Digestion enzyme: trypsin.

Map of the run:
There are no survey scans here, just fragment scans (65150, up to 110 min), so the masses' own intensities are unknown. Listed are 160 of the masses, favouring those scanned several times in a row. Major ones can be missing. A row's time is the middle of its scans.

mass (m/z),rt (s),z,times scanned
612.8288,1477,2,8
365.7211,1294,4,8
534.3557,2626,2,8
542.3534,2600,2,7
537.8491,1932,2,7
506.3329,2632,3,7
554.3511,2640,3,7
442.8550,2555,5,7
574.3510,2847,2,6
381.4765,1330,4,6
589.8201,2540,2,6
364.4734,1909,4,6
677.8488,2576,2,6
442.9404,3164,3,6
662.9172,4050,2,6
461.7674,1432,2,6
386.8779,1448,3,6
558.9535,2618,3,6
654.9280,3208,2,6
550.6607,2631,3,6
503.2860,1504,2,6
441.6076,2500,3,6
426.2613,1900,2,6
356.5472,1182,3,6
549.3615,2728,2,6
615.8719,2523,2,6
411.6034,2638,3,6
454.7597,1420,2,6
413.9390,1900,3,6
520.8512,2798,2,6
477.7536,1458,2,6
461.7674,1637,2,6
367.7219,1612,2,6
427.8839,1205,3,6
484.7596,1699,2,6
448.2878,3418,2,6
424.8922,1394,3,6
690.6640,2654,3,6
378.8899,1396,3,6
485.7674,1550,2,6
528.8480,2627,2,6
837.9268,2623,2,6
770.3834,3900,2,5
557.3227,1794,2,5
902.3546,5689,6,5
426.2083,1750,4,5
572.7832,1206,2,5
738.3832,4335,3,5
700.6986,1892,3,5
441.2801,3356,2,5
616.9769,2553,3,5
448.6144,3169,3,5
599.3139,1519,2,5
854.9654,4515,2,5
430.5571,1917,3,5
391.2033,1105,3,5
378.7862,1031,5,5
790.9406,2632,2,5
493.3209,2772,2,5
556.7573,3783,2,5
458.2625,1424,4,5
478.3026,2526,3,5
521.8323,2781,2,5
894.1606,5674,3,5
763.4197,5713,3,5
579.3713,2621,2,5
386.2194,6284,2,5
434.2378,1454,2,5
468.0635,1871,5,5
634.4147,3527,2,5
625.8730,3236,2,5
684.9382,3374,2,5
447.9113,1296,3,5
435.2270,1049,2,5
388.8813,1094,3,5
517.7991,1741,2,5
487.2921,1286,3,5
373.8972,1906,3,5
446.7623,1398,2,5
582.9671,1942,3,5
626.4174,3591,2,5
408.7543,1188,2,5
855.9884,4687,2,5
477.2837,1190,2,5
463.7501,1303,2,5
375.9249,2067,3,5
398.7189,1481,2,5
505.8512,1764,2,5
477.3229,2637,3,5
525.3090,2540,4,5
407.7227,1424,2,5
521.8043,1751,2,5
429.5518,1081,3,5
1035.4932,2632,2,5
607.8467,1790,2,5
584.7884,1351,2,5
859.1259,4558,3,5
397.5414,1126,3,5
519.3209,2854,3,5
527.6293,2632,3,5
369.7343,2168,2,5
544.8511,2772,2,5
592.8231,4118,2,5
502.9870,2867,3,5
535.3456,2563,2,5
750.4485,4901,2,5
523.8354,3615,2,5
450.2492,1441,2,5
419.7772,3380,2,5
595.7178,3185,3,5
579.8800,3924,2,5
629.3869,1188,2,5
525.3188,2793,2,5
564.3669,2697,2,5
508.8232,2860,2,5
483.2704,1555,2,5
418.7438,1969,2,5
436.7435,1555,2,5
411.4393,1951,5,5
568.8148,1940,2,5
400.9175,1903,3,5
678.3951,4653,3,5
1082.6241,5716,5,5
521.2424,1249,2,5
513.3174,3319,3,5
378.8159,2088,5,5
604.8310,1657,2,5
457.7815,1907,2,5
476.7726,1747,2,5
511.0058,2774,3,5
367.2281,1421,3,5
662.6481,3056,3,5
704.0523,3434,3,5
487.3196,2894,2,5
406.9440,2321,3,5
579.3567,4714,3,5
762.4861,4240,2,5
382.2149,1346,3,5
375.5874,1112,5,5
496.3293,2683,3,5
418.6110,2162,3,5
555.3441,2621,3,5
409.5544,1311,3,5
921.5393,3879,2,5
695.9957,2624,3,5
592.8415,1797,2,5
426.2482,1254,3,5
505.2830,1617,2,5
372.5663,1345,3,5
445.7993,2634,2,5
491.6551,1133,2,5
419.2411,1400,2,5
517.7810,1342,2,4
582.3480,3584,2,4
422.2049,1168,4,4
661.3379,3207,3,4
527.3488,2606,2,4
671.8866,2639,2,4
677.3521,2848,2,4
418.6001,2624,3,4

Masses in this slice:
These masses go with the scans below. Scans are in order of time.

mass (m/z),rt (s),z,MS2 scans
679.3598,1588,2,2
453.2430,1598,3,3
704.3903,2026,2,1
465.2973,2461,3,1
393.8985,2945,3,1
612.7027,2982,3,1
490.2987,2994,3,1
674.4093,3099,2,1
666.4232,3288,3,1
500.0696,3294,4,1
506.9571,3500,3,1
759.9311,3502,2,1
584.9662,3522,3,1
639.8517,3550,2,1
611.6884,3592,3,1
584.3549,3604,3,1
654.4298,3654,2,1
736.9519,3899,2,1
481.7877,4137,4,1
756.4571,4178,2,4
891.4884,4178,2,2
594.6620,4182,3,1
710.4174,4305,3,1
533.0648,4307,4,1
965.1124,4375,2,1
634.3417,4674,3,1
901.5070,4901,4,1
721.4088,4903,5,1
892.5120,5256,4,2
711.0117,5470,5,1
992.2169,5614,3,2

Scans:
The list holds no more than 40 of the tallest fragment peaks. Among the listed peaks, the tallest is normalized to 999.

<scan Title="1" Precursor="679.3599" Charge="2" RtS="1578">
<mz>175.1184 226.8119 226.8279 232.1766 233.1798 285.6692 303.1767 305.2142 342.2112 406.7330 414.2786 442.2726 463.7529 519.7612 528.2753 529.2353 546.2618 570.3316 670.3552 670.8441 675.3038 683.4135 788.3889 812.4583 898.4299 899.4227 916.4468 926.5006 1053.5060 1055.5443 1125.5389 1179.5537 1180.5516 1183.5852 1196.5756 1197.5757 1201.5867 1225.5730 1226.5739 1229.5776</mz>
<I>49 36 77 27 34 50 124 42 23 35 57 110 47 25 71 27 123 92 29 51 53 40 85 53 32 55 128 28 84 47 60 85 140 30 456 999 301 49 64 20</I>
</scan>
Proposed peptide: [TMTpro]-HQLENEAGR [very strong, 99%]
Identified fragments: 916.4468 (y8); 303.1767 (y3); 546.2618 (y5); 442.2726 (b1); 570.3316 (b2); 788.3889 (y7); 528.2753 (b6²⁺); 414.2786 (a1); 899.4227 (y8-NH3); 812.4583 (b4); 675.3038 (y6); 670.8441 (p-NH3²⁺); 175.1184 (y1); 1055.5443 (b6); 463.7529 (b5²⁺); 305.2142 (tag ion); 683.4135 (b3); 406.7330 (b4²⁺); 898.4299 (y8-H2O); 670.3552 (p-H2O²⁺); 926.5006 (b5); 529.2353 (y5-NH3); 519.7612 (b6-NH3²⁺)

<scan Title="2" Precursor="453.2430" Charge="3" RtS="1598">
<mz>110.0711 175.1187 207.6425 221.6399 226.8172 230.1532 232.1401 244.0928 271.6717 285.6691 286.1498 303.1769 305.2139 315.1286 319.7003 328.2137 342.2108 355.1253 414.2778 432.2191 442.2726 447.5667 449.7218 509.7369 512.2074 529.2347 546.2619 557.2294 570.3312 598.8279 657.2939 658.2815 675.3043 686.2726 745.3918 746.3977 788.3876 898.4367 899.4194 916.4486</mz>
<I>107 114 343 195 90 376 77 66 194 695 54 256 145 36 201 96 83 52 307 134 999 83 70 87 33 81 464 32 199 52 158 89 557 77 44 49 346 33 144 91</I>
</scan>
The same neutral mass as scan 1, at another charge and at about the same time. Shared peaks include that scan's b1, b2, y1, y3, y5, y6, y7 and y8.
Proposed peptide: [TMTpro]-HQLENEAGR [very strong, 99%]
Identified fragments: 442.2726 (b1); 285.6691 (b2²⁺); 675.3043 (y6); 546.2619 (y5); 788.3876 (y7); 414.2778 (a1); 303.1769 (y3); 570.3312 (b2); 221.6399 (b1²⁺); 657.2939 (y6-H2O); 305.2139 (tag ion); 899.4194 (y8-NH3); 432.2191 (y4); 175.1187 (y1); 110.0711 (imm(H)); 916.4486 (y8); 658.2815 (y6-NH3); 342.2108 (b3²⁺); 447.5667 (p-NH3³⁺); 529.2347 (y5-NH3); 232.1401 (y2); 449.7218 (y8-H2O²⁺); 244.0928 (internal-EN); 286.1498 (y3-NH3); 315.1286 (internal-NEA); 898.4367 (y8-H2O)

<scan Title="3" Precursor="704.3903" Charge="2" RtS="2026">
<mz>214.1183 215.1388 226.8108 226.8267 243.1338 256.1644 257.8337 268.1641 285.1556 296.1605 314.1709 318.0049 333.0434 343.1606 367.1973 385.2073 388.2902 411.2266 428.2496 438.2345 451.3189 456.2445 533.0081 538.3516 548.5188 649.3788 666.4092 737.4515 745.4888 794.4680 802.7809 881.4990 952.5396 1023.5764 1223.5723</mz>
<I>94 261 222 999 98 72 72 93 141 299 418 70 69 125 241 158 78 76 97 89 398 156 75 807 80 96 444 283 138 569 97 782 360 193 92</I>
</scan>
Proposed peptide: EIAAAASGAQSK[TMTpro] [very strong, 99%]
Identified fragments: 538.3516 (y2); 881.4990 (y6); 794.4680 (y5); 666.4092 (y3); 314.1709 (b3); 451.3189 (y1); 952.5396 (y7); 296.1605 (b3-H2O); 737.4515 (y4); 215.1388 (a2); 367.1973 (b4-H2O); 1023.5764 (y8); 385.2073 (b4); 456.2445 (b5); 285.1556 (internal-AAAA); 243.1338 (b2); 428.2496 (a5); 649.3788 (y3-NH3); 214.1183 (internal-AAA); 438.2345 (b5-H2O); 256.1644 (internal-IAA)

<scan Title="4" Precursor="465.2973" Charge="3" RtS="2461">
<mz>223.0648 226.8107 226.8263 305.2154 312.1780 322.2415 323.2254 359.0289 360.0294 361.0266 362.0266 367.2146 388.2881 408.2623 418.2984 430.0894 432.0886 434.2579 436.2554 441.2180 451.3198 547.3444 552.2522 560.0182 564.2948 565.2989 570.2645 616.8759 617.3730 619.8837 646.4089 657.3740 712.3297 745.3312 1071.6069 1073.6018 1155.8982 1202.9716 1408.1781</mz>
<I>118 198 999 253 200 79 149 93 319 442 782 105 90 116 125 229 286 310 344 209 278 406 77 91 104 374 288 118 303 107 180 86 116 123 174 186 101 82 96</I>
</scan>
Proposed peptide: no confident match

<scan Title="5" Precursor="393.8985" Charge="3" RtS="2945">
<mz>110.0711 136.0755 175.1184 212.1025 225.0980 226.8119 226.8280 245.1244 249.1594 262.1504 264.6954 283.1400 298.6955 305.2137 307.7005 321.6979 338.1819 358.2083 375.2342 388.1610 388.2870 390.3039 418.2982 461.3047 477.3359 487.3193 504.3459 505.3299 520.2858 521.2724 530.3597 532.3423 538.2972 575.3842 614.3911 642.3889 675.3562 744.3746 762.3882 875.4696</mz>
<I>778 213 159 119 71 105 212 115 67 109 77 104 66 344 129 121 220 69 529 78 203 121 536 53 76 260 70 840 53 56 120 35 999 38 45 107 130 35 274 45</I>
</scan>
Proposed peptide: [TMTpro]-LSHYLSR [very strong, 99%]
Identified fragments: 538.2972 (y4); 505.3299 (b2); 110.0711 (imm(H)); 418.2982 (b1); 375.2342 (y3); 305.2137 (tag ion); 762.3882 (y6); 487.3193 (b2-H2O); 338.1819 (y5²⁺); 136.0755 (imm(Y)); 175.1184 (y1); 675.3562 (y5); 321.6979 (b3²⁺); 390.3039 (a1); 245.1244 (y2-NH3); 262.1504 (y2); 642.3889 (b3); 388.1610 (internal-SHY); 477.3359 (a2); 225.0980 (internal-SH); 358.2083 (y3-NH3); 521.2724 (y4-NH3); 520.2858 (y4-H2O); 614.3911 (a3); 744.3746 (y6-H2O)

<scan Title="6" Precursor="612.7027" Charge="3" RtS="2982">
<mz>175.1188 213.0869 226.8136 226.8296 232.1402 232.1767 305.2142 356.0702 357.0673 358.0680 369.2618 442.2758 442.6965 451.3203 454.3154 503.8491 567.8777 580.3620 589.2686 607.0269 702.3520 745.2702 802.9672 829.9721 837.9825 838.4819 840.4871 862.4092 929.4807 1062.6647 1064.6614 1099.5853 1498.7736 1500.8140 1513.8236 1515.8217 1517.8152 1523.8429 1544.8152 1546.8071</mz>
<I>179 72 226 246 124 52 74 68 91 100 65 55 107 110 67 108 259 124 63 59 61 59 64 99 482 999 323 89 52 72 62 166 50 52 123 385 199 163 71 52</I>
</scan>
Proposed peptide: [TMTpro]-K[TMTpro]GLVQINNGER [very strong, 99%]
Identified fragments: 567.8777 (b5²⁺); 175.1188 (y1); 1099.5853 (y10); 503.8491 (b4²⁺); 305.2142 (tag ion); 454.3154 (b3²⁺); 369.2618 (b1²⁺); 589.2686 (y5); 702.3520 (y6); 607.0269 (p-NH3³⁺); 929.4807 (y8)

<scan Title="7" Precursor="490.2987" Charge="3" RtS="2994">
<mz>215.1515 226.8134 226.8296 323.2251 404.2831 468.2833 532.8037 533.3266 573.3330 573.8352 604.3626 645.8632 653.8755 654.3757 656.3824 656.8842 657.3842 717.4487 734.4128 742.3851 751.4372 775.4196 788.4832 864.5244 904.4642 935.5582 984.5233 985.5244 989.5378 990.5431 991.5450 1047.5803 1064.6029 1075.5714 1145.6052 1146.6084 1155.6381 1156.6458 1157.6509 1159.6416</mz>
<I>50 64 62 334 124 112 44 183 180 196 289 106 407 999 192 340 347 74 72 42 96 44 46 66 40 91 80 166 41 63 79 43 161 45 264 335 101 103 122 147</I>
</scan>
Proposed peptide: [TMTpro]-LDALNWK[TMTpro] with an M+1 precursor [strong, 85%]
Identified fragments: 604.3626 (b3); 533.3266 (b2); 468.2833 (y5²⁺); 751.4372 (y3); 935.5582 (y5); 717.4487 (b4); 734.4128 (y3-NH3); 864.5244 (y4)

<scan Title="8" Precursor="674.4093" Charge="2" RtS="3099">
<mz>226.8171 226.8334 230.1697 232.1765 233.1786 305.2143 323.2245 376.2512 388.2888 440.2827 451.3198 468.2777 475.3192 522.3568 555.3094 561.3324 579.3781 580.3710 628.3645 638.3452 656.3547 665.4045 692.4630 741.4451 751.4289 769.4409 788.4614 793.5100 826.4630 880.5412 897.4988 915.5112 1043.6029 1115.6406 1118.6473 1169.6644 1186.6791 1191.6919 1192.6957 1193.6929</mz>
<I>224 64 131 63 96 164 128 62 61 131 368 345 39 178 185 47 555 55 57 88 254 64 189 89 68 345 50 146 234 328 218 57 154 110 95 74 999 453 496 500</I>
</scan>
Proposed peptide: [TMTpro]-YSTLGAK[TMTpro] [very strong, 99%]
Identified fragments: 579.3781 (y3); 451.3198 (y1); 769.4409 (b4); 468.2777 (b1); 880.5412 (y6); 656.3547 (b3); 826.4630 (b5); 897.4988 (b6); 692.4630 (y4); 555.3094 (b2); 522.3568 (y2); 305.2143 (tag ion); 793.5100 (y5); 440.2827 (a1); 741.4451 (a4); 638.3452 (b3-H2O); 751.4289 (b4-H2O); 665.4045 (p-H2O²⁺); 628.3645 (a3)

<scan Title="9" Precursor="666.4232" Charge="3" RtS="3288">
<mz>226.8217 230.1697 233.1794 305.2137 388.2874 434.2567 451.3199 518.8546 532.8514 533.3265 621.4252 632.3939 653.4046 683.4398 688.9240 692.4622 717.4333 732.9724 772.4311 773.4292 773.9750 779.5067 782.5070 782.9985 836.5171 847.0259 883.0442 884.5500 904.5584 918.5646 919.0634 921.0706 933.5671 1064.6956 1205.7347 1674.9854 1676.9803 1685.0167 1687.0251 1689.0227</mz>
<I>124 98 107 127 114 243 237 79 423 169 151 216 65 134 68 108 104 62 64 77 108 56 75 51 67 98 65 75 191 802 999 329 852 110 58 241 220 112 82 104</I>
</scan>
Proposed peptide: [TMTpro]-EVVK[TMTpro]PGSAGLK[TMTpro] [very strong, 99%]
Identified fragments: 933.5671 (y7); 532.8514 (b4²⁺); 434.2567 (b1); 451.3199 (y1); 632.3939 (b3); 533.3265 (b2); 621.4252 (y3); 683.4398 (y8²⁺); 305.2137 (tag ion); 1064.6956 (b4); 692.4622 (y4); 773.9750 (b10²⁺); 717.4333 (b9²⁺); 782.5070 (y10²⁺); 688.9240 (b8²⁺); 836.5171 (y6); 653.4046 (b7²⁺); 732.9724 (y9²⁺)

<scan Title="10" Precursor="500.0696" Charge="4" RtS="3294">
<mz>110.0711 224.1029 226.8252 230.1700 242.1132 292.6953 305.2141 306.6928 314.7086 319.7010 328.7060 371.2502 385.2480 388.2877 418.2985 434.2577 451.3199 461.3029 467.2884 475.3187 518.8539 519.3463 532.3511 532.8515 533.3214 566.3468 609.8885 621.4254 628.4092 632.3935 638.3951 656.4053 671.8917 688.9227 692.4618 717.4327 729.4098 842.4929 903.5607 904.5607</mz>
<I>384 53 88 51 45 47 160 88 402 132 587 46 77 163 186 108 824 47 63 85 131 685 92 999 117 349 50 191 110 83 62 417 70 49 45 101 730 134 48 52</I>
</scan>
The same neutral mass as scan 9, in a different charge state and at about the same time. The peaks in common include that scan's b2, b3, b4²⁺, b8²⁺, b9²⁺, y1, y3 and y4.
Proposed peptide: [TMTpro]-EVVK[TMTpro]PGSAGLK[TMTpro] [very strong, 99%]
Identified fragments: 532.8515 (b4²⁺); 451.3199 (y1); 621.4254 (y3); 305.2141 (tag ion); 533.3214 (b2); 434.2577 (b1); 717.4327 (b9²⁺); 632.3935 (b3); 467.2884 (y7²⁺); 224.1029 (internal-PGS-H2O); 609.8885 (b6²⁺); 688.9227 (b8²⁺); 692.4618 (y4); 242.1132 (internal-PGS)

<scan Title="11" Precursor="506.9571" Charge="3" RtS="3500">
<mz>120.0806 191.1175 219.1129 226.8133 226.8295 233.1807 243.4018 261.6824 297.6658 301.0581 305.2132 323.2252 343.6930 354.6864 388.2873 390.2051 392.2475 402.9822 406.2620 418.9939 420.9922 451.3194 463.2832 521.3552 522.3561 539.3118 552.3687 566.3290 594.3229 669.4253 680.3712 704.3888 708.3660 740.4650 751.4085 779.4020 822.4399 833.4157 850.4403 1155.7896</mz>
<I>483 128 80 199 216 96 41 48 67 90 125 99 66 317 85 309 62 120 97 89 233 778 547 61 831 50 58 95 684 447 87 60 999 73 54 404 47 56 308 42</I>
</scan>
Proposed peptide: [TMTpro]-TGMNAAFAK[TMTpro] [very strong, 99%]
Identified fragments: 708.3660 (b4); 522.3561 (y2); 451.3194 (y1); 594.3229 (b3); 463.2832 (b2); 120.0806 (imm(F)); 669.4253 (y3); 779.4020 (b5); 850.4403 (b6); 191.1175 (internal-AF-CO); 305.2132 (tag ion); 406.2620 (b1); 566.3290 (a3); 680.3712 (a4); 219.1129 (internal-AF); 740.4650 (y4); 833.4157 (b6-NH3); 751.4085 (a5); 261.6824 (y2²⁺); 822.4399 (a6)

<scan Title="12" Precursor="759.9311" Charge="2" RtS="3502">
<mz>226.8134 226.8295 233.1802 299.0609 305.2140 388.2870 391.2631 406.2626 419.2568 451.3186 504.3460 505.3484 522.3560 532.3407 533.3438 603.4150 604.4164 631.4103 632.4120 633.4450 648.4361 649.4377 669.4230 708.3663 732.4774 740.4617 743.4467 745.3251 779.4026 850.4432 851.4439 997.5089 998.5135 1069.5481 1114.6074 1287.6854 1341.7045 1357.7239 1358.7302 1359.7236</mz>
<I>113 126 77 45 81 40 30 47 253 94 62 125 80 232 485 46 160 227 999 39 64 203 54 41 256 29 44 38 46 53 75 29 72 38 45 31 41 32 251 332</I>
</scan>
Same neutral mass as scan 11, in a different charge state and at about the same time. Recurring here: that scan's b1, b4, b5, b6, y1, y2, y3 and y4.
Proposed peptide: [TMTpro]-TGMNAAFAK[TMTpro] [strong, 90%]
Identified fragments: 451.3186 (y1); 305.2140 (tag ion); 522.3560 (y2); 504.3460 (y2-H2O); 669.4230 (y3); 850.4432 (b6); 406.2626 (b1); 779.4026 (b5); 708.3663 (b4); 740.4617 (y4); 997.5089 (b7)

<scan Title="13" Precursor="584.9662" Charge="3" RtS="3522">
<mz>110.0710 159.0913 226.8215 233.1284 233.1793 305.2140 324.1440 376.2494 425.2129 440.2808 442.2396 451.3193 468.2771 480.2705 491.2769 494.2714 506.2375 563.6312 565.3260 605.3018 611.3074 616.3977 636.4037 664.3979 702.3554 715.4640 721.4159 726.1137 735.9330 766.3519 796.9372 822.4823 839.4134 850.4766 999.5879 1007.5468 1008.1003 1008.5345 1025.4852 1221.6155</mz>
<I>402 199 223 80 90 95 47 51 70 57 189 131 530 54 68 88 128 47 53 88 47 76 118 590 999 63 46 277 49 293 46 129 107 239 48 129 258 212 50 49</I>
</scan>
Proposed peptide: [TMTpro]-YPVWHPYPSM[Oxidation]R [very strong, 99%]
Identified fragments: 702.3554 (y6-CH4SO); 664.3979 (b3); 468.2771 (b1); 110.0710 (imm(H)); 766.3519 (y6); 850.4766 (b4); 159.0913 (imm(W)); 442.2396 (y4-CH4SO); 822.4823 (a4); 506.2375 (y4); 636.4037 (a3); 839.4134 (y7-CH4SO); 305.2140 (tag ion); 494.2714 (b5²⁺); 605.3018 (y5-CH4SO); 440.2808 (a1); 565.3260 (b2); 1221.6155 (y10-CH4SO); 324.1440 (internal-WH); 563.6312 (p-CH4SO³⁺)

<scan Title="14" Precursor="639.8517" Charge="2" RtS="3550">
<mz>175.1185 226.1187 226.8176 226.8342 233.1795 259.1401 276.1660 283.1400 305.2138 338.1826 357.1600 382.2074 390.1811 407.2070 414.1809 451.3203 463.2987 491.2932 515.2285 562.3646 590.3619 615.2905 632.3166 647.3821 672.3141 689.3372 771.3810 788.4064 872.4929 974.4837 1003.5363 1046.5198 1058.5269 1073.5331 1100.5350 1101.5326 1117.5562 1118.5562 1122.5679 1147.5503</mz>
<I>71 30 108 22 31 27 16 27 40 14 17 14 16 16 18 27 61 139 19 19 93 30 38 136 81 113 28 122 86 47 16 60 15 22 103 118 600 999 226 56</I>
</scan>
Proposed peptide: [TMTpro]-WVGPQMTR [very strong, 99%]
Identified fragments: 491.2932 (b1); 647.3821 (b3); 788.4064 (y7); 689.3372 (y6); 590.3619 (b2); 872.4929 (b5); 672.3141 (y6-NH3); 175.1185 (y1); 463.2987 (a1); 305.2138 (tag ion); 632.3166 (y5); 615.2905 (y5-NH3); 771.3810 (y7-NH3); 259.1401 (y2-NH3); 283.1400 (internal-GPQ); 562.3646 (a2); 414.1809 (internal-GPQM); 357.1600 (internal-PQM); 390.1811 (y3-NH3); 1003.5363 (b6); 276.1660 (y2); 407.2070 (y3); 382.2074 (internal-VGPQ)

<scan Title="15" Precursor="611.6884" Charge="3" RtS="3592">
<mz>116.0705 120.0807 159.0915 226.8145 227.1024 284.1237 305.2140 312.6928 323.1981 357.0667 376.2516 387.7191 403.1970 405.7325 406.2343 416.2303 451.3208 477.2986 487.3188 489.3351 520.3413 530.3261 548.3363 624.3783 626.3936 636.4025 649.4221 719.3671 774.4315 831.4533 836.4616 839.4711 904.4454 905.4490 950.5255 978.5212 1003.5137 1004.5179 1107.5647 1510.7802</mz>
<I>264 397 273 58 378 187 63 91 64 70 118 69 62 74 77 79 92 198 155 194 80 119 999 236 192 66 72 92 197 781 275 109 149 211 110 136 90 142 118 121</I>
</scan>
Proposed peptide: [TMTpro]-RPLSEFYANK[TMTpro] [weak, 60%]
Identified fragments: 548.3363 (y2-NH3); 120.0807 (imm(F)); 451.3208 (y1); 636.4025 (y3); 305.2140 (tag ion)
Likely also present: [TMTpro]-ATAPEGFEP [z=2] - 116.0705 (y1); 477.2986 (b2); 774.4315 (b5); 831.4533 (b6); 978.5212 (b7); 1107.5647 (b8)

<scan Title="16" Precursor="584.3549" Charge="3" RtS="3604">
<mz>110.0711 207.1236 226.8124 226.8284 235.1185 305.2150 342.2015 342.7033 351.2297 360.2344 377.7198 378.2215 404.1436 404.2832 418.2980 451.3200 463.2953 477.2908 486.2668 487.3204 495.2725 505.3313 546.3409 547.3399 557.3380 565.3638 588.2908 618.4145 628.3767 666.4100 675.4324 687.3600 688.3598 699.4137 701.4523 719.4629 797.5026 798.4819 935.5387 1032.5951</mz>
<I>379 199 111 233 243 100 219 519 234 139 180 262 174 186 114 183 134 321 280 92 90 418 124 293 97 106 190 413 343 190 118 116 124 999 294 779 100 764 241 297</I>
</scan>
Proposed peptide: [TMTpro]-VTITPHVAAITRPA [very strong, 99%]
Identified fragments: 699.4137 (y7); 719.4629 (b4); 798.4819 (y8); 505.3313 (b2); 618.4145 (b3); 110.0711 (imm(H)); 628.3767 (y6); 477.2908 (b6²⁺); 1032.5951 (y10); 701.4523 (b4-H2O); 235.1185 (internal-PH); 935.5387 (y9); 207.1236 (internal-PH-CO); 404.2832 (b1); 305.2150 (tag ion); 557.3380 (y5); 487.3204 (b2-H2O)

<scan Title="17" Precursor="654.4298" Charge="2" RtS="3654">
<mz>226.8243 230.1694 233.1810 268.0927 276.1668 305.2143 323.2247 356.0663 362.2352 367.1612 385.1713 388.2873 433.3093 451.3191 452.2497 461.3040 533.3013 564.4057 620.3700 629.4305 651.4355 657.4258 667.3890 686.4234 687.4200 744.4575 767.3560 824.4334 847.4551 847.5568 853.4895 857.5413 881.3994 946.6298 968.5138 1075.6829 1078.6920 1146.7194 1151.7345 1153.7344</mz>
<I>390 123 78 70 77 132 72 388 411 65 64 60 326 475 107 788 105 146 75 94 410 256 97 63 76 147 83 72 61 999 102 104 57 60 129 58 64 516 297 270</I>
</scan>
Proposed peptide: [TMTpro]-GVPVSIK[TMTpro] [very strong, 98%]
Identified fragments: 847.5568 (y5); 461.3040 (b2); 451.3191 (y1); 362.2352 (b1); 651.4355 (y3); 433.3093 (a2); 657.4258 (b4); 744.4575 (b5); 564.4057 (y2); 305.2143 (tag ion); 857.5413 (b6); 629.4305 (a4); 946.6298 (y6)
Likely also present: [TMTpro]-M[Oxidation]ADENLDSVEIHLR [z=3] - 667.3890 (y5); 767.3560 (b4); 853.4895 (y7); 881.3994 (b5); 968.5138 (y8)

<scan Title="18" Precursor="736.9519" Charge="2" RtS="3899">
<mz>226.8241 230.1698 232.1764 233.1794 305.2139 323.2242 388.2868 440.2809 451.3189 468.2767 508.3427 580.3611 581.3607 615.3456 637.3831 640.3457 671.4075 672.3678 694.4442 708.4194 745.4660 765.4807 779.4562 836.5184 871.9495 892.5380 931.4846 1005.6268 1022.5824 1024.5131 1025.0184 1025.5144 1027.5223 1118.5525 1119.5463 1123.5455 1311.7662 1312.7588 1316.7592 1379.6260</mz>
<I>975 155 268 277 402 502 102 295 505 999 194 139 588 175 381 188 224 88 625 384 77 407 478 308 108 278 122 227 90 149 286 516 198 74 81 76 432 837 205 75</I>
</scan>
Proposed peptide: [TMTpro]-YLIAAGQ[Deamidated]K[TMTpro] [very strong, 99%]
Identified fragments: 468.2767 (b1); 694.4442 (b3); 581.3607 (b2); 451.3189 (y1); 779.4562 (y5); 765.4807 (b4); 305.2139 (tag ion); 708.4194 (y4); 637.3831 (y3); 836.5184 (b5); 440.2809 (a1); 892.5380 (y6); 1005.6268 (y7); 580.3611 (y2); 1022.5824 (b7)

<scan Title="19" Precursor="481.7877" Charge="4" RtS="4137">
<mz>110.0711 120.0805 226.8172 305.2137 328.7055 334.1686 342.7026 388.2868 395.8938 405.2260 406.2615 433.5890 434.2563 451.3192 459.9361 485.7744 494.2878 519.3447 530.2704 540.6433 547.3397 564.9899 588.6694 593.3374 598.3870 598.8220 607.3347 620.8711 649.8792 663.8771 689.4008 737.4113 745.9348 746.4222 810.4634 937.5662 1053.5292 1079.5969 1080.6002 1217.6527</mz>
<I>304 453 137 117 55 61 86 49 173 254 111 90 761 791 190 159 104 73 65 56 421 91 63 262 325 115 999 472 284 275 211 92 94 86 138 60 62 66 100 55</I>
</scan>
Proposed peptide: [TMTpro]-EIHFRPELFK[TMTpro] [very strong, 99%]
Identified fragments: 607.3347 (b7²⁺); 451.3192 (y1); 434.2563 (b1); 620.8711 (y7²⁺); 120.0805 (imm(F)); 547.3397 (b2); 598.3870 (y2); 110.0711 (imm(H)); 663.8771 (b8²⁺); 405.2260 (b7³⁺); 689.4008 (y8²⁺); 459.9361 (y8³⁺); 485.7744 (b5-NH3²⁺); 305.2137 (tag ion); 598.8220 (b7-NH3²⁺); 406.2615 (a1); 494.2878 (b5²⁺); 737.4113 (b9²⁺); 342.7026 (b3²⁺); 519.3447 (a2); 530.2704 (internal-FRPE); 937.5662 (y5)

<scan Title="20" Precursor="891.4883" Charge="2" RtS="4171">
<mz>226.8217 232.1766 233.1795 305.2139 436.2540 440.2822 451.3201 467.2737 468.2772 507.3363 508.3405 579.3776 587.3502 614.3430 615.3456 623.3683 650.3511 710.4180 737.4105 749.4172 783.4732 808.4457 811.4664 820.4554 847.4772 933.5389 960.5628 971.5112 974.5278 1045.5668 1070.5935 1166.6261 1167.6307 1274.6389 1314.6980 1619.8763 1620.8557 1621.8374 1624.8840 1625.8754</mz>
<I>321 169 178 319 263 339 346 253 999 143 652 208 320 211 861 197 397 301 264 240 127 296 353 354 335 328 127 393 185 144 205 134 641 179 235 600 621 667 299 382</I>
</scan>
Proposed peptide: [TMTpro]-YFPVYANDGK[TMTpro] [very strong, 99%]
Identified fragments: 468.2772 (b1); 615.3456 (b2); 508.3405 (y2); 1167.6307 (y8); 971.5112 (y6); 811.4664 (b4); 451.3201 (y1); 440.2822 (a1); 587.3502 (a2); 305.2139 (tag ion); 808.4457 (y5); 737.4105 (y4); 1314.6980 (y9); 623.3683 (y3); 974.5278 (b5); 1274.6389 (b8); 1045.5668 (b6); 783.4732 (a4)
Likely also present: [TMTpro]-MVDVALHMQK[TMTpro] [z=2] - 579.3776 (y2); 650.3511 (b3); 710.4180 (y3); 749.4172 (b4); 820.4554 (b5); 847.4772 (y4); 933.5389 (b6); 960.5628 (y5); 1070.5935 (b7)

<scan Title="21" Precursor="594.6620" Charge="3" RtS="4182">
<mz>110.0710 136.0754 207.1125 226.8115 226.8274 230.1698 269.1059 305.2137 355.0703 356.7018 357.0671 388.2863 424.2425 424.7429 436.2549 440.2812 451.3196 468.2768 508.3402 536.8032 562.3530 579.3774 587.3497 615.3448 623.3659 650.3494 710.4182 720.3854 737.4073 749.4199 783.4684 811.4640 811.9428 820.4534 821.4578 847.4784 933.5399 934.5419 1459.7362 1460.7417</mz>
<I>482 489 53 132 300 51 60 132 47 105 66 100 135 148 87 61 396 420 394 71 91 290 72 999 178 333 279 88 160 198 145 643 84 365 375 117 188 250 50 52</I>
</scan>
The same neutral mass as scan 20, at another charge and at about the same time. Shared peaks include scan 20's b1, b2, b4, y1, y2, y3 and y4.
Proposed peptide: [TMTpro]-YFPVYANDGK[TMTpro] [very strong, 99%]
Identified fragments: 615.3448 (b2); 811.4640 (b4); 136.0754 (imm(Y)); 468.2768 (b1); 451.3196 (y1); 508.3402 (y2); 623.3659 (y3); 737.4073 (y4); 783.4684 (a4); 305.2137 (tag ion); 720.3854 (y4-NH3); 587.3497 (a2); 440.2812 (a1)
Likely also present: [TMTpro]-MVDVALHMQK[TMTpro] [z=3] - 579.3774 (y2); 650.3494 (b3); 710.4182 (y3); 749.4199 (b4); 820.4534 (b5); 847.4784 (y4); 933.5399 (b6)

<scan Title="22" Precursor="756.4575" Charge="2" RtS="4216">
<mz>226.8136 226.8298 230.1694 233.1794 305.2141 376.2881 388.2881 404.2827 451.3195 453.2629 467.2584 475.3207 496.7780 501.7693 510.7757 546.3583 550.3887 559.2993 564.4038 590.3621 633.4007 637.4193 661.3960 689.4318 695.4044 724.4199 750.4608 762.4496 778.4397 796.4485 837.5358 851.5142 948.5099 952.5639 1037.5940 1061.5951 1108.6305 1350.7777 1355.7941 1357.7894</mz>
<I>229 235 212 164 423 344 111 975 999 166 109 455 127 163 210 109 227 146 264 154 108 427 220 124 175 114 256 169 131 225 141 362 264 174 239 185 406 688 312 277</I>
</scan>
Proposed peptide: [TMTpro]-VAWTGELK[TMTpro] [very strong, 99%]
Identified fragments: 451.3195 (y1); 404.2827 (b1); 475.3207 (b2); 305.2141 (tag ion); 1108.6305 (y7); 851.5142 (y5); 376.2881 (a1); 564.4038 (y2); 948.5099 (b6); 750.4608 (y4); 1037.5940 (y6); 661.3960 (b3); 1061.5951 (b7); 762.4496 (b4); 633.4007 (a3)

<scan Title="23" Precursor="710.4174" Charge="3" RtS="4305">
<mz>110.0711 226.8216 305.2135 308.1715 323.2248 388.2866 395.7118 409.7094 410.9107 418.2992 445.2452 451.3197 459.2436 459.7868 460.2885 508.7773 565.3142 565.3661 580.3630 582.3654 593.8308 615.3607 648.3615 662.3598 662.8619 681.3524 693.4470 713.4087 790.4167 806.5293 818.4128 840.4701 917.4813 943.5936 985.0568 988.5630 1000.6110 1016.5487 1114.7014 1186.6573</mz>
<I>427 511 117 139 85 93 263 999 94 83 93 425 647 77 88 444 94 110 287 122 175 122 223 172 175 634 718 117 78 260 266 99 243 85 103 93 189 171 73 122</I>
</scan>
Proposed peptide: [TMTpro]-DFNHVVIGHILEK[TMTpro] [very strong, 99%]
Identified fragments: 409.7094 (b4²⁺); 693.4470 (y3); 459.2436 (b5²⁺); 681.3524 (b3); 508.7773 (b6²⁺); 110.0711 (imm(H)); 451.3197 (y1); 580.3630 (y2); 818.4128 (b4); 806.5293 (y4); 917.4813 (b5); 1000.6110 (y6); 662.8619 (b9²⁺ isotope); 593.8308 (b8²⁺); 662.3598 (b9²⁺); 1016.5487 (b6); 308.1715 (internal-IGH); 1186.6573 (b8); 305.2135 (tag ion); 565.3142 (b7²⁺); 943.5936 (y5); 790.4167 (a4)

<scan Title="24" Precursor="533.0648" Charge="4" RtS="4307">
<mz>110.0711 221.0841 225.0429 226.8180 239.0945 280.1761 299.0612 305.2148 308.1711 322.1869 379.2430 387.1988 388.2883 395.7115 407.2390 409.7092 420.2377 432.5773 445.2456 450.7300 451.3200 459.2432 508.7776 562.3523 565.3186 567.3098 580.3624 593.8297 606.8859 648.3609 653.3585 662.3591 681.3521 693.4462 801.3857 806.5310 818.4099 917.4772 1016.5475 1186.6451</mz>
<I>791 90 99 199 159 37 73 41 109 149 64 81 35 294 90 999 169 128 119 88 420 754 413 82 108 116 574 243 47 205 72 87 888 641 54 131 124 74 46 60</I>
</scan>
The same neutral mass as scan 23, in a different charge state and at about the same time. The peaks in common include scan 23's b7²⁺, b8, b8²⁺, b9²⁺, y1, y2, y3 and y4.
Proposed peptide: [TMTpro]-DFNHVVIGHILEK[TMTpro] [very strong, 99%]
Identified fragments: 409.7092 (b4²⁺); 681.3521 (b3); 110.0711 (imm(H)); 459.2432 (b5²⁺); 693.4462 (y3); 580.3624 (y2); 451.3200 (y1); 508.7776 (b6²⁺); 593.8297 (b8²⁺); 420.2377 (b1); 806.5310 (y4); 818.4099 (b4); 567.3098 (b2); 308.1711 (internal-IGH); 565.3186 (b7²⁺); 407.2390 (internal-VIGH); 450.7300 (b5-NH3²⁺); 662.3591 (b9²⁺); 562.3523 (y2-H2O); 917.4772 (b5); 653.3585 (a3); 1186.6451 (b8); 801.3857 (b4-NH3); 606.8859 (y8²⁺); 1016.5475 (b6); 305.2148 (tag ion)

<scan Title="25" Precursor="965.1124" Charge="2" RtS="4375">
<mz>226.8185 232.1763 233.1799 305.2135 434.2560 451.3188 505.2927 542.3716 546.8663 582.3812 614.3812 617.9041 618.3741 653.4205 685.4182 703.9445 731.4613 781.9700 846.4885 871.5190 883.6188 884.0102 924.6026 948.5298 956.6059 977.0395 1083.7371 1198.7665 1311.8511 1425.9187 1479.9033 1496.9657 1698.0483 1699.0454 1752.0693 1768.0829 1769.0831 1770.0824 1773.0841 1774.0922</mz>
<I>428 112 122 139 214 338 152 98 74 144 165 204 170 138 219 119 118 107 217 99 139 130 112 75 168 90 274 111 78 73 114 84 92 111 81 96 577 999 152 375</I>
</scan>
Proposed peptide: [TMTpro]-EALLDSLK[TMTpro]K[TMTpro] [very strong, 99%]
Identified fragments: 451.3188 (y1); 1083.7371 (y4); 846.4885 (b5); 434.2560 (b1); 618.3741 (b3); 956.6059 (p-NH3²⁺); 505.2927 (b2); 305.2135 (tag ion); 883.6188 (y2); 731.4613 (b4); 1198.7665 (y5); 542.3716 (y4²⁺); 1311.8511 (y6)

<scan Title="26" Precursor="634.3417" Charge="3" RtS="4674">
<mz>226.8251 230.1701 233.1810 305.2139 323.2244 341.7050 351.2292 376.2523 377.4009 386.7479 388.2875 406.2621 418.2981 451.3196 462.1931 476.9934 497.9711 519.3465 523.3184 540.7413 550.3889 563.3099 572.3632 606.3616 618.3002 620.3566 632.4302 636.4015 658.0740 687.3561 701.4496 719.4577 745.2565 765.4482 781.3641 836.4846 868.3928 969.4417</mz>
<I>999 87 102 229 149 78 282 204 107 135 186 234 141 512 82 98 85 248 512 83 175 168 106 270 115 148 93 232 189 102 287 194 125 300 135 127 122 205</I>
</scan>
Proposed peptide: [TMTpro]-LTLSAAATSYWQER [very strong, 98%]
Identified fragments: 701.4496 (b4-H2O); 519.3465 (b2); 305.2139 (tag ion); 969.4417 (y7); 719.4577 (b4); 418.2981 (b1); 781.3641 (y5); 868.3928 (y6); 618.3002 (y4); 632.4302 (b3)

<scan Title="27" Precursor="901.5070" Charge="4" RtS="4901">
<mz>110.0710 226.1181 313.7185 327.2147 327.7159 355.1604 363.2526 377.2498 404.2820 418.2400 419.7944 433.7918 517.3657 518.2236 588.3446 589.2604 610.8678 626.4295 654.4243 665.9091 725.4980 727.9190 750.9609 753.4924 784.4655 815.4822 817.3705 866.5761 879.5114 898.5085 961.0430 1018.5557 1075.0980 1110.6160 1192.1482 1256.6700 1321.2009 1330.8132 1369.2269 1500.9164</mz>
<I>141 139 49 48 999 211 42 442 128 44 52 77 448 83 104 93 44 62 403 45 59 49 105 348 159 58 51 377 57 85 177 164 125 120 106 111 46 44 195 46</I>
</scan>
Proposed peptide: [TMTpro]-VLHVIPQEYAIDYQEGIK[TMTpro]NPVGLSGVR [very strong, 99%]
Identified fragments: 327.7159 (b3²⁺); 517.3657 (b2); 377.2498 (b4²⁺); 654.4243 (b3); 866.5761 (b5); 753.4924 (b4); 355.1604 (internal-PQE); 1369.2269 (y22²⁺); 961.0430 (y15²⁺); 1018.5557 (y16²⁺); 784.4655 (y8); 110.0710 (imm(H)); 226.1181 (internal-PQ); 404.2820 (b1); 1075.0980 (y17²⁺); 1110.6160 (y18²⁺); 1256.6700 (y20²⁺); 1192.1482 (y19²⁺); 750.9609 (y12²⁺); 588.3446 (y6); 589.2604 (internal-PQEYA); 898.5085 (y9); 518.2236 (internal-PQEY); 433.7918 (b5²⁺); 626.4295 (a3); 725.4980 (a4); 815.4822 (y13²⁺); 879.5114 (y14²⁺); 727.9190 (b10²⁺); 1500.9164 (y12); 665.9091 (y10²⁺); 610.8678 (b8²⁺); 1330.8132 (y10); 418.2400 (y4)

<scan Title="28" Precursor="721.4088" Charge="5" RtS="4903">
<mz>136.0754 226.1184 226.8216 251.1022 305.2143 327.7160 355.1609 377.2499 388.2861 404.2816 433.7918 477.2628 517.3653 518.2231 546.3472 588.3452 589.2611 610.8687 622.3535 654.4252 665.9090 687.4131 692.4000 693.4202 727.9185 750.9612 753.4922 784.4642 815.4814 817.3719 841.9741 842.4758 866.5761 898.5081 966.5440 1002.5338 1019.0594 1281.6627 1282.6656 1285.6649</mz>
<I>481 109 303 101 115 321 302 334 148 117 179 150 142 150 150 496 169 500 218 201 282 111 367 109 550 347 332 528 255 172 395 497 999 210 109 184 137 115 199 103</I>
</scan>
The same neutral mass as scan 27, at another charge and at about the same time. Recurring here: that scan's b8²⁺, b10²⁺, y6, y8, y9, y10²⁺, y12²⁺ and y13²⁺.
Proposed peptide: [TMTpro]-VLHVIPQEYAIDYQEGIK[TMTpro]NPVGLSGVR [very strong, 99%]
Identified fragments: 866.5761 (b5); 727.9185 (b10²⁺); 784.4642 (y8); 610.8687 (b8²⁺); 842.4758 (b12²⁺ isotope); 588.3452 (y6); 136.0754 (imm(Y)); 841.9741 (b12²⁺); 692.4000 (b9²⁺); 750.9612 (y12²⁺); 377.2499 (b4²⁺); 753.4922 (b4); 327.7160 (b3²⁺); 355.1609 (internal-PQE); 665.9090 (y10²⁺); 815.4814 (y13²⁺); 898.5081 (y9); 654.4252 (b3); 433.7918 (b5²⁺); 589.2611 (internal-PQEYA); 518.2231 (internal-PQEY); 546.3472 (b7²⁺); 517.3653 (b2); 404.2816 (b1); 305.2143 (tag ion); 687.4131 (y7); 226.1184 (internal-PQ)

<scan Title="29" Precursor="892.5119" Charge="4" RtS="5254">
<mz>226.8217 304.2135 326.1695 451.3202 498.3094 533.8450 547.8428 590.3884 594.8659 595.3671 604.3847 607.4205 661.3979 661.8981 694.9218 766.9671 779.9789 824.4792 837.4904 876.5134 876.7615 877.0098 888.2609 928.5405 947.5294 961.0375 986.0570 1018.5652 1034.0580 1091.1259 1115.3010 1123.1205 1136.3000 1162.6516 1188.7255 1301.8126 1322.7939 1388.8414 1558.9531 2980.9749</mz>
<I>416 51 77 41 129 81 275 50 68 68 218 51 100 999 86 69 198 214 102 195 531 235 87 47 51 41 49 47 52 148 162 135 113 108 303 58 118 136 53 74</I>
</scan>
Proposed peptide: [TMTpro]-SK[TMTpro]GNVIDPLDM[Oxidation]VDGISLPELLEK[TMTpro]R [very strong, 99%]
Identified fragments: 661.8981 (b7²⁺); 876.7615 (p-CH4SO⁴⁺ isotope); 1188.7255 (y7); 547.8428 (b5²⁺); 877.0098 (p-CH4SO⁴⁺ 2nd isotope); 604.3847 (b6²⁺); 824.4792 (b10²⁺); 779.9789 (y11²⁺); 876.5134 (p-CH4SO⁴⁺); 1091.1259 (y17-CH4SO²⁺); 1388.8414 (y9); 1123.1205 (y17²⁺); 498.3094 (b4²⁺); 1322.7939 (b7); 837.4904 (y12²⁺); 888.2609 (p-NH3⁴⁺); 694.9218 (y9²⁺); 326.1695 (internal-IDP); 766.9671 (b9²⁺); 595.3671 (y7²⁺ isotope); 594.8659 (y7²⁺); 1301.8126 (y8); 1558.9531 (y11); 947.5294 (b12²⁺); 607.4205 (y2); 304.2135 (y2²⁺); 590.3884 (y2-NH3)

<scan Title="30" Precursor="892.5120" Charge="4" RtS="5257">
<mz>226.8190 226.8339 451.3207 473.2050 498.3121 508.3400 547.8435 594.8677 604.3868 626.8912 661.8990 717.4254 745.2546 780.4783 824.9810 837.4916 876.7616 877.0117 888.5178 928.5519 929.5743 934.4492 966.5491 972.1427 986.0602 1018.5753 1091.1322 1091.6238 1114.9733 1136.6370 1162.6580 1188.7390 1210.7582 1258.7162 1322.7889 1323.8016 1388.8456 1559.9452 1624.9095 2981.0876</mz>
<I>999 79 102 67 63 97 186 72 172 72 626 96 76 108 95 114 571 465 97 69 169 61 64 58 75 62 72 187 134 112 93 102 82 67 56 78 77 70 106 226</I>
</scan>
Same precursor as scan 29 and at about the same time. Shared peaks include scan 29's b5²⁺, b6²⁺, b7, b7²⁺, y7, y7²⁺, y9 and y12²⁺.
Proposed peptide: [TMTpro]-SK[TMTpro]GNVIDPLDM[Oxidation]VDGISLPELLEK[TMTpro]R [strong, 90%]
Identified fragments: 661.8990 (b7²⁺); 547.8435 (b5²⁺); 604.3868 (b6²⁺); 837.4916 (y12²⁺); 1188.7390 (y7); 1323.8016 (b7 isotope); 1388.8456 (y9); 594.8677 (y7²⁺); 473.2050 (internal-PLDM[Oxidation]); 498.3121 (b4²⁺); 1322.7889 (b7)

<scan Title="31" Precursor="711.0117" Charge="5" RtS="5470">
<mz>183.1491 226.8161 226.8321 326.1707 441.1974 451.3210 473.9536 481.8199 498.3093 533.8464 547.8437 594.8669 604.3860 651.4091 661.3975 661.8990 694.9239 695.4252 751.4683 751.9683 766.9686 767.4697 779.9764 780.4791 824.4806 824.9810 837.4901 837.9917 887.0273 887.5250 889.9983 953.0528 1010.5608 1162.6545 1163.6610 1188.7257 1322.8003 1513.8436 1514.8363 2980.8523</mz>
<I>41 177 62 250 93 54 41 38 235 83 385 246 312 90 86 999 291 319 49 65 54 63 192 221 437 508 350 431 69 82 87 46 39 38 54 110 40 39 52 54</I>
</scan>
Compared with scan 29, the neutral mass is about 16.00 Da lighter. Shared peaks include scan 29's b7²⁺, b9²⁺, b10²⁺, y7, y7²⁺, y9²⁺, y11²⁺ and y12²⁺.
Proposed peptide: [TMTpro]-SK[TMTpro]GNVIDPLDMVDGISLPELLEK[TMTpro]R [very strong, 99%]
Identified fragments: 661.8990 (b7²⁺); 824.9810 (b10²⁺ isotope); 824.4806 (b10²⁺); 837.9917 (y12²⁺ isotope); 547.8437 (b5²⁺); 837.4901 (y12²⁺); 695.4252 (y9²⁺ isotope); 604.3860 (b6²⁺); 694.9239 (y9²⁺); 326.1707 (internal-IDP); 594.8669 (y7²⁺); 498.3093 (b4²⁺); 780.4791 (y11²⁺ isotope); 779.9764 (y11²⁺); 1188.7257 (y7); 441.1974 (internal-DPLD); 651.4091 (y8²⁺); 889.9983 (b11²⁺); 887.5250 (y13²⁺ isotope); 887.0273 (y13²⁺); 751.9683 (y10²⁺ isotope); 767.4697 (b9²⁺ isotope); 766.9686 (b9²⁺); 751.4683 (y10²⁺); 1322.8003 (b7); 481.8199 (y5²⁺)

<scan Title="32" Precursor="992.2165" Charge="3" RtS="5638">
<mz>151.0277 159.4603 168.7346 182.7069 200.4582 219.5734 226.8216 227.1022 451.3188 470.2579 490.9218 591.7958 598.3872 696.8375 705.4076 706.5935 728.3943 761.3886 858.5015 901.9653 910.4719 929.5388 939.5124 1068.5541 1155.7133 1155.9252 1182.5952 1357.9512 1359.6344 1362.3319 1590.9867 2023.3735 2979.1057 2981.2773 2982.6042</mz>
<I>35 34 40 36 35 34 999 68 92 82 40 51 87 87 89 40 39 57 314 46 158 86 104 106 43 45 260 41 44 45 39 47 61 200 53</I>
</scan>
Proposed peptide: [TMTpro]-ITDAYAENPQ[Deamidated]IANLLLAPYFK[TMTpro] [moderate, 70%]; or [TMTpro]-ITDAYAENPQIAN[Deamidated]LLLAPYFK[TMTpro] [very weak, 20%]
Identified fragments under the best match: 858.5015 (y4); 1182.5952 (b8); 1068.5541 (b7); 939.5124 (b6); 451.3188 (y1); 705.4076 (b4); 598.3872 (y2); 929.5388 (y5); 1155.7133 (y7)

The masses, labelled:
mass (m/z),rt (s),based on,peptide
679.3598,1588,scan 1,[TMTpro]-HQLENEAGR
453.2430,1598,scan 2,[TMTpro]-HQLENEAGR
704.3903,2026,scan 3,EIAAAASGAQSK[TMTpro]
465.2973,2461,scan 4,no label
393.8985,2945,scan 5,[TMTpro]-LSHYLSR
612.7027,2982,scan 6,[TMTpro]-K[TMTpro]GLVQINNGER
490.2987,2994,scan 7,[TMTpro]-LDALNWK[TMTpro] with an M+1 precursor
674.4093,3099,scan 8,[TMTpro]-YSTLGAK[TMTpro]
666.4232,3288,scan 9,[TMTpro]-EVVK[TMTpro]PGSAGLK[TMTpro]
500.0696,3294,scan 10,[TMTpro]-EVVK[TMTpro]PGSAGLK[TMTpro]
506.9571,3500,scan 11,[TMTpro]-TGMNAAFAK[TMTpro]
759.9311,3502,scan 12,[TMTpro]-TGMNAAFAK[TMTpro]
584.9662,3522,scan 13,[TMTpro]-YPVWHPYPSM[Oxidation]R
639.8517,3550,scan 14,[TMTpro]-WVGPQMTR
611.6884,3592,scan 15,[TMTpro]-RPLSEFYANK[TMTpro] (uncertain)
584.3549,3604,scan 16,[TMTpro]-VTITPHVAAITRPA
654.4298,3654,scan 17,[TMTpro]-GVPVSIK[TMTpro]
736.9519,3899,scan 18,[TMTpro]-YLIAAGQ[Deamidated]K[TMTpro]
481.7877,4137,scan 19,[TMTpro]-EIHFRPELFK[TMTpro]
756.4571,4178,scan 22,[TMTpro]-VAWTGELK[TMTpro]
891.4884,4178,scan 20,[TMTpro]-YFPVYANDGK[TMTpro]
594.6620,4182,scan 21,[TMTpro]-YFPVYANDGK[TMTpro]
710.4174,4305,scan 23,[TMTpro]-DFNHVVIGHILEK[TMTpro]
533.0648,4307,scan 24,[TMTpro]-DFNHVVIGHILEK[TMTpro]
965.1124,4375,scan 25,[TMTpro]-EALLDSLK[TMTpro]K[TMTpro]
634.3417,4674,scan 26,[TMTpro]-LTLSAAATSYWQER
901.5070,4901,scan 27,[TMTpro]-VLHVIPQEYAIDYQEGIK[TMTpro]NPVGLSGVR
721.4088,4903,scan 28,[TMTpro]-VLHVIPQEYAIDYQEGIK[TMTpro]NPVGLSGVR
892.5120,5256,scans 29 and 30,[TMTpro]-SK[TMTpro]GNVIDPLDM[Oxidation]VDGISLPELLEK[TMTpro]R
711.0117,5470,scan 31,[TMTpro]-SK[TMTpro]GNVIDPLDMVDGISLPELLEK[TMTpro]R
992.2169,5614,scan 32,[TMTpro]-ITDAYAENPQ[Deamidated]IANLLLAPYFK[TMTpro] (uncertain)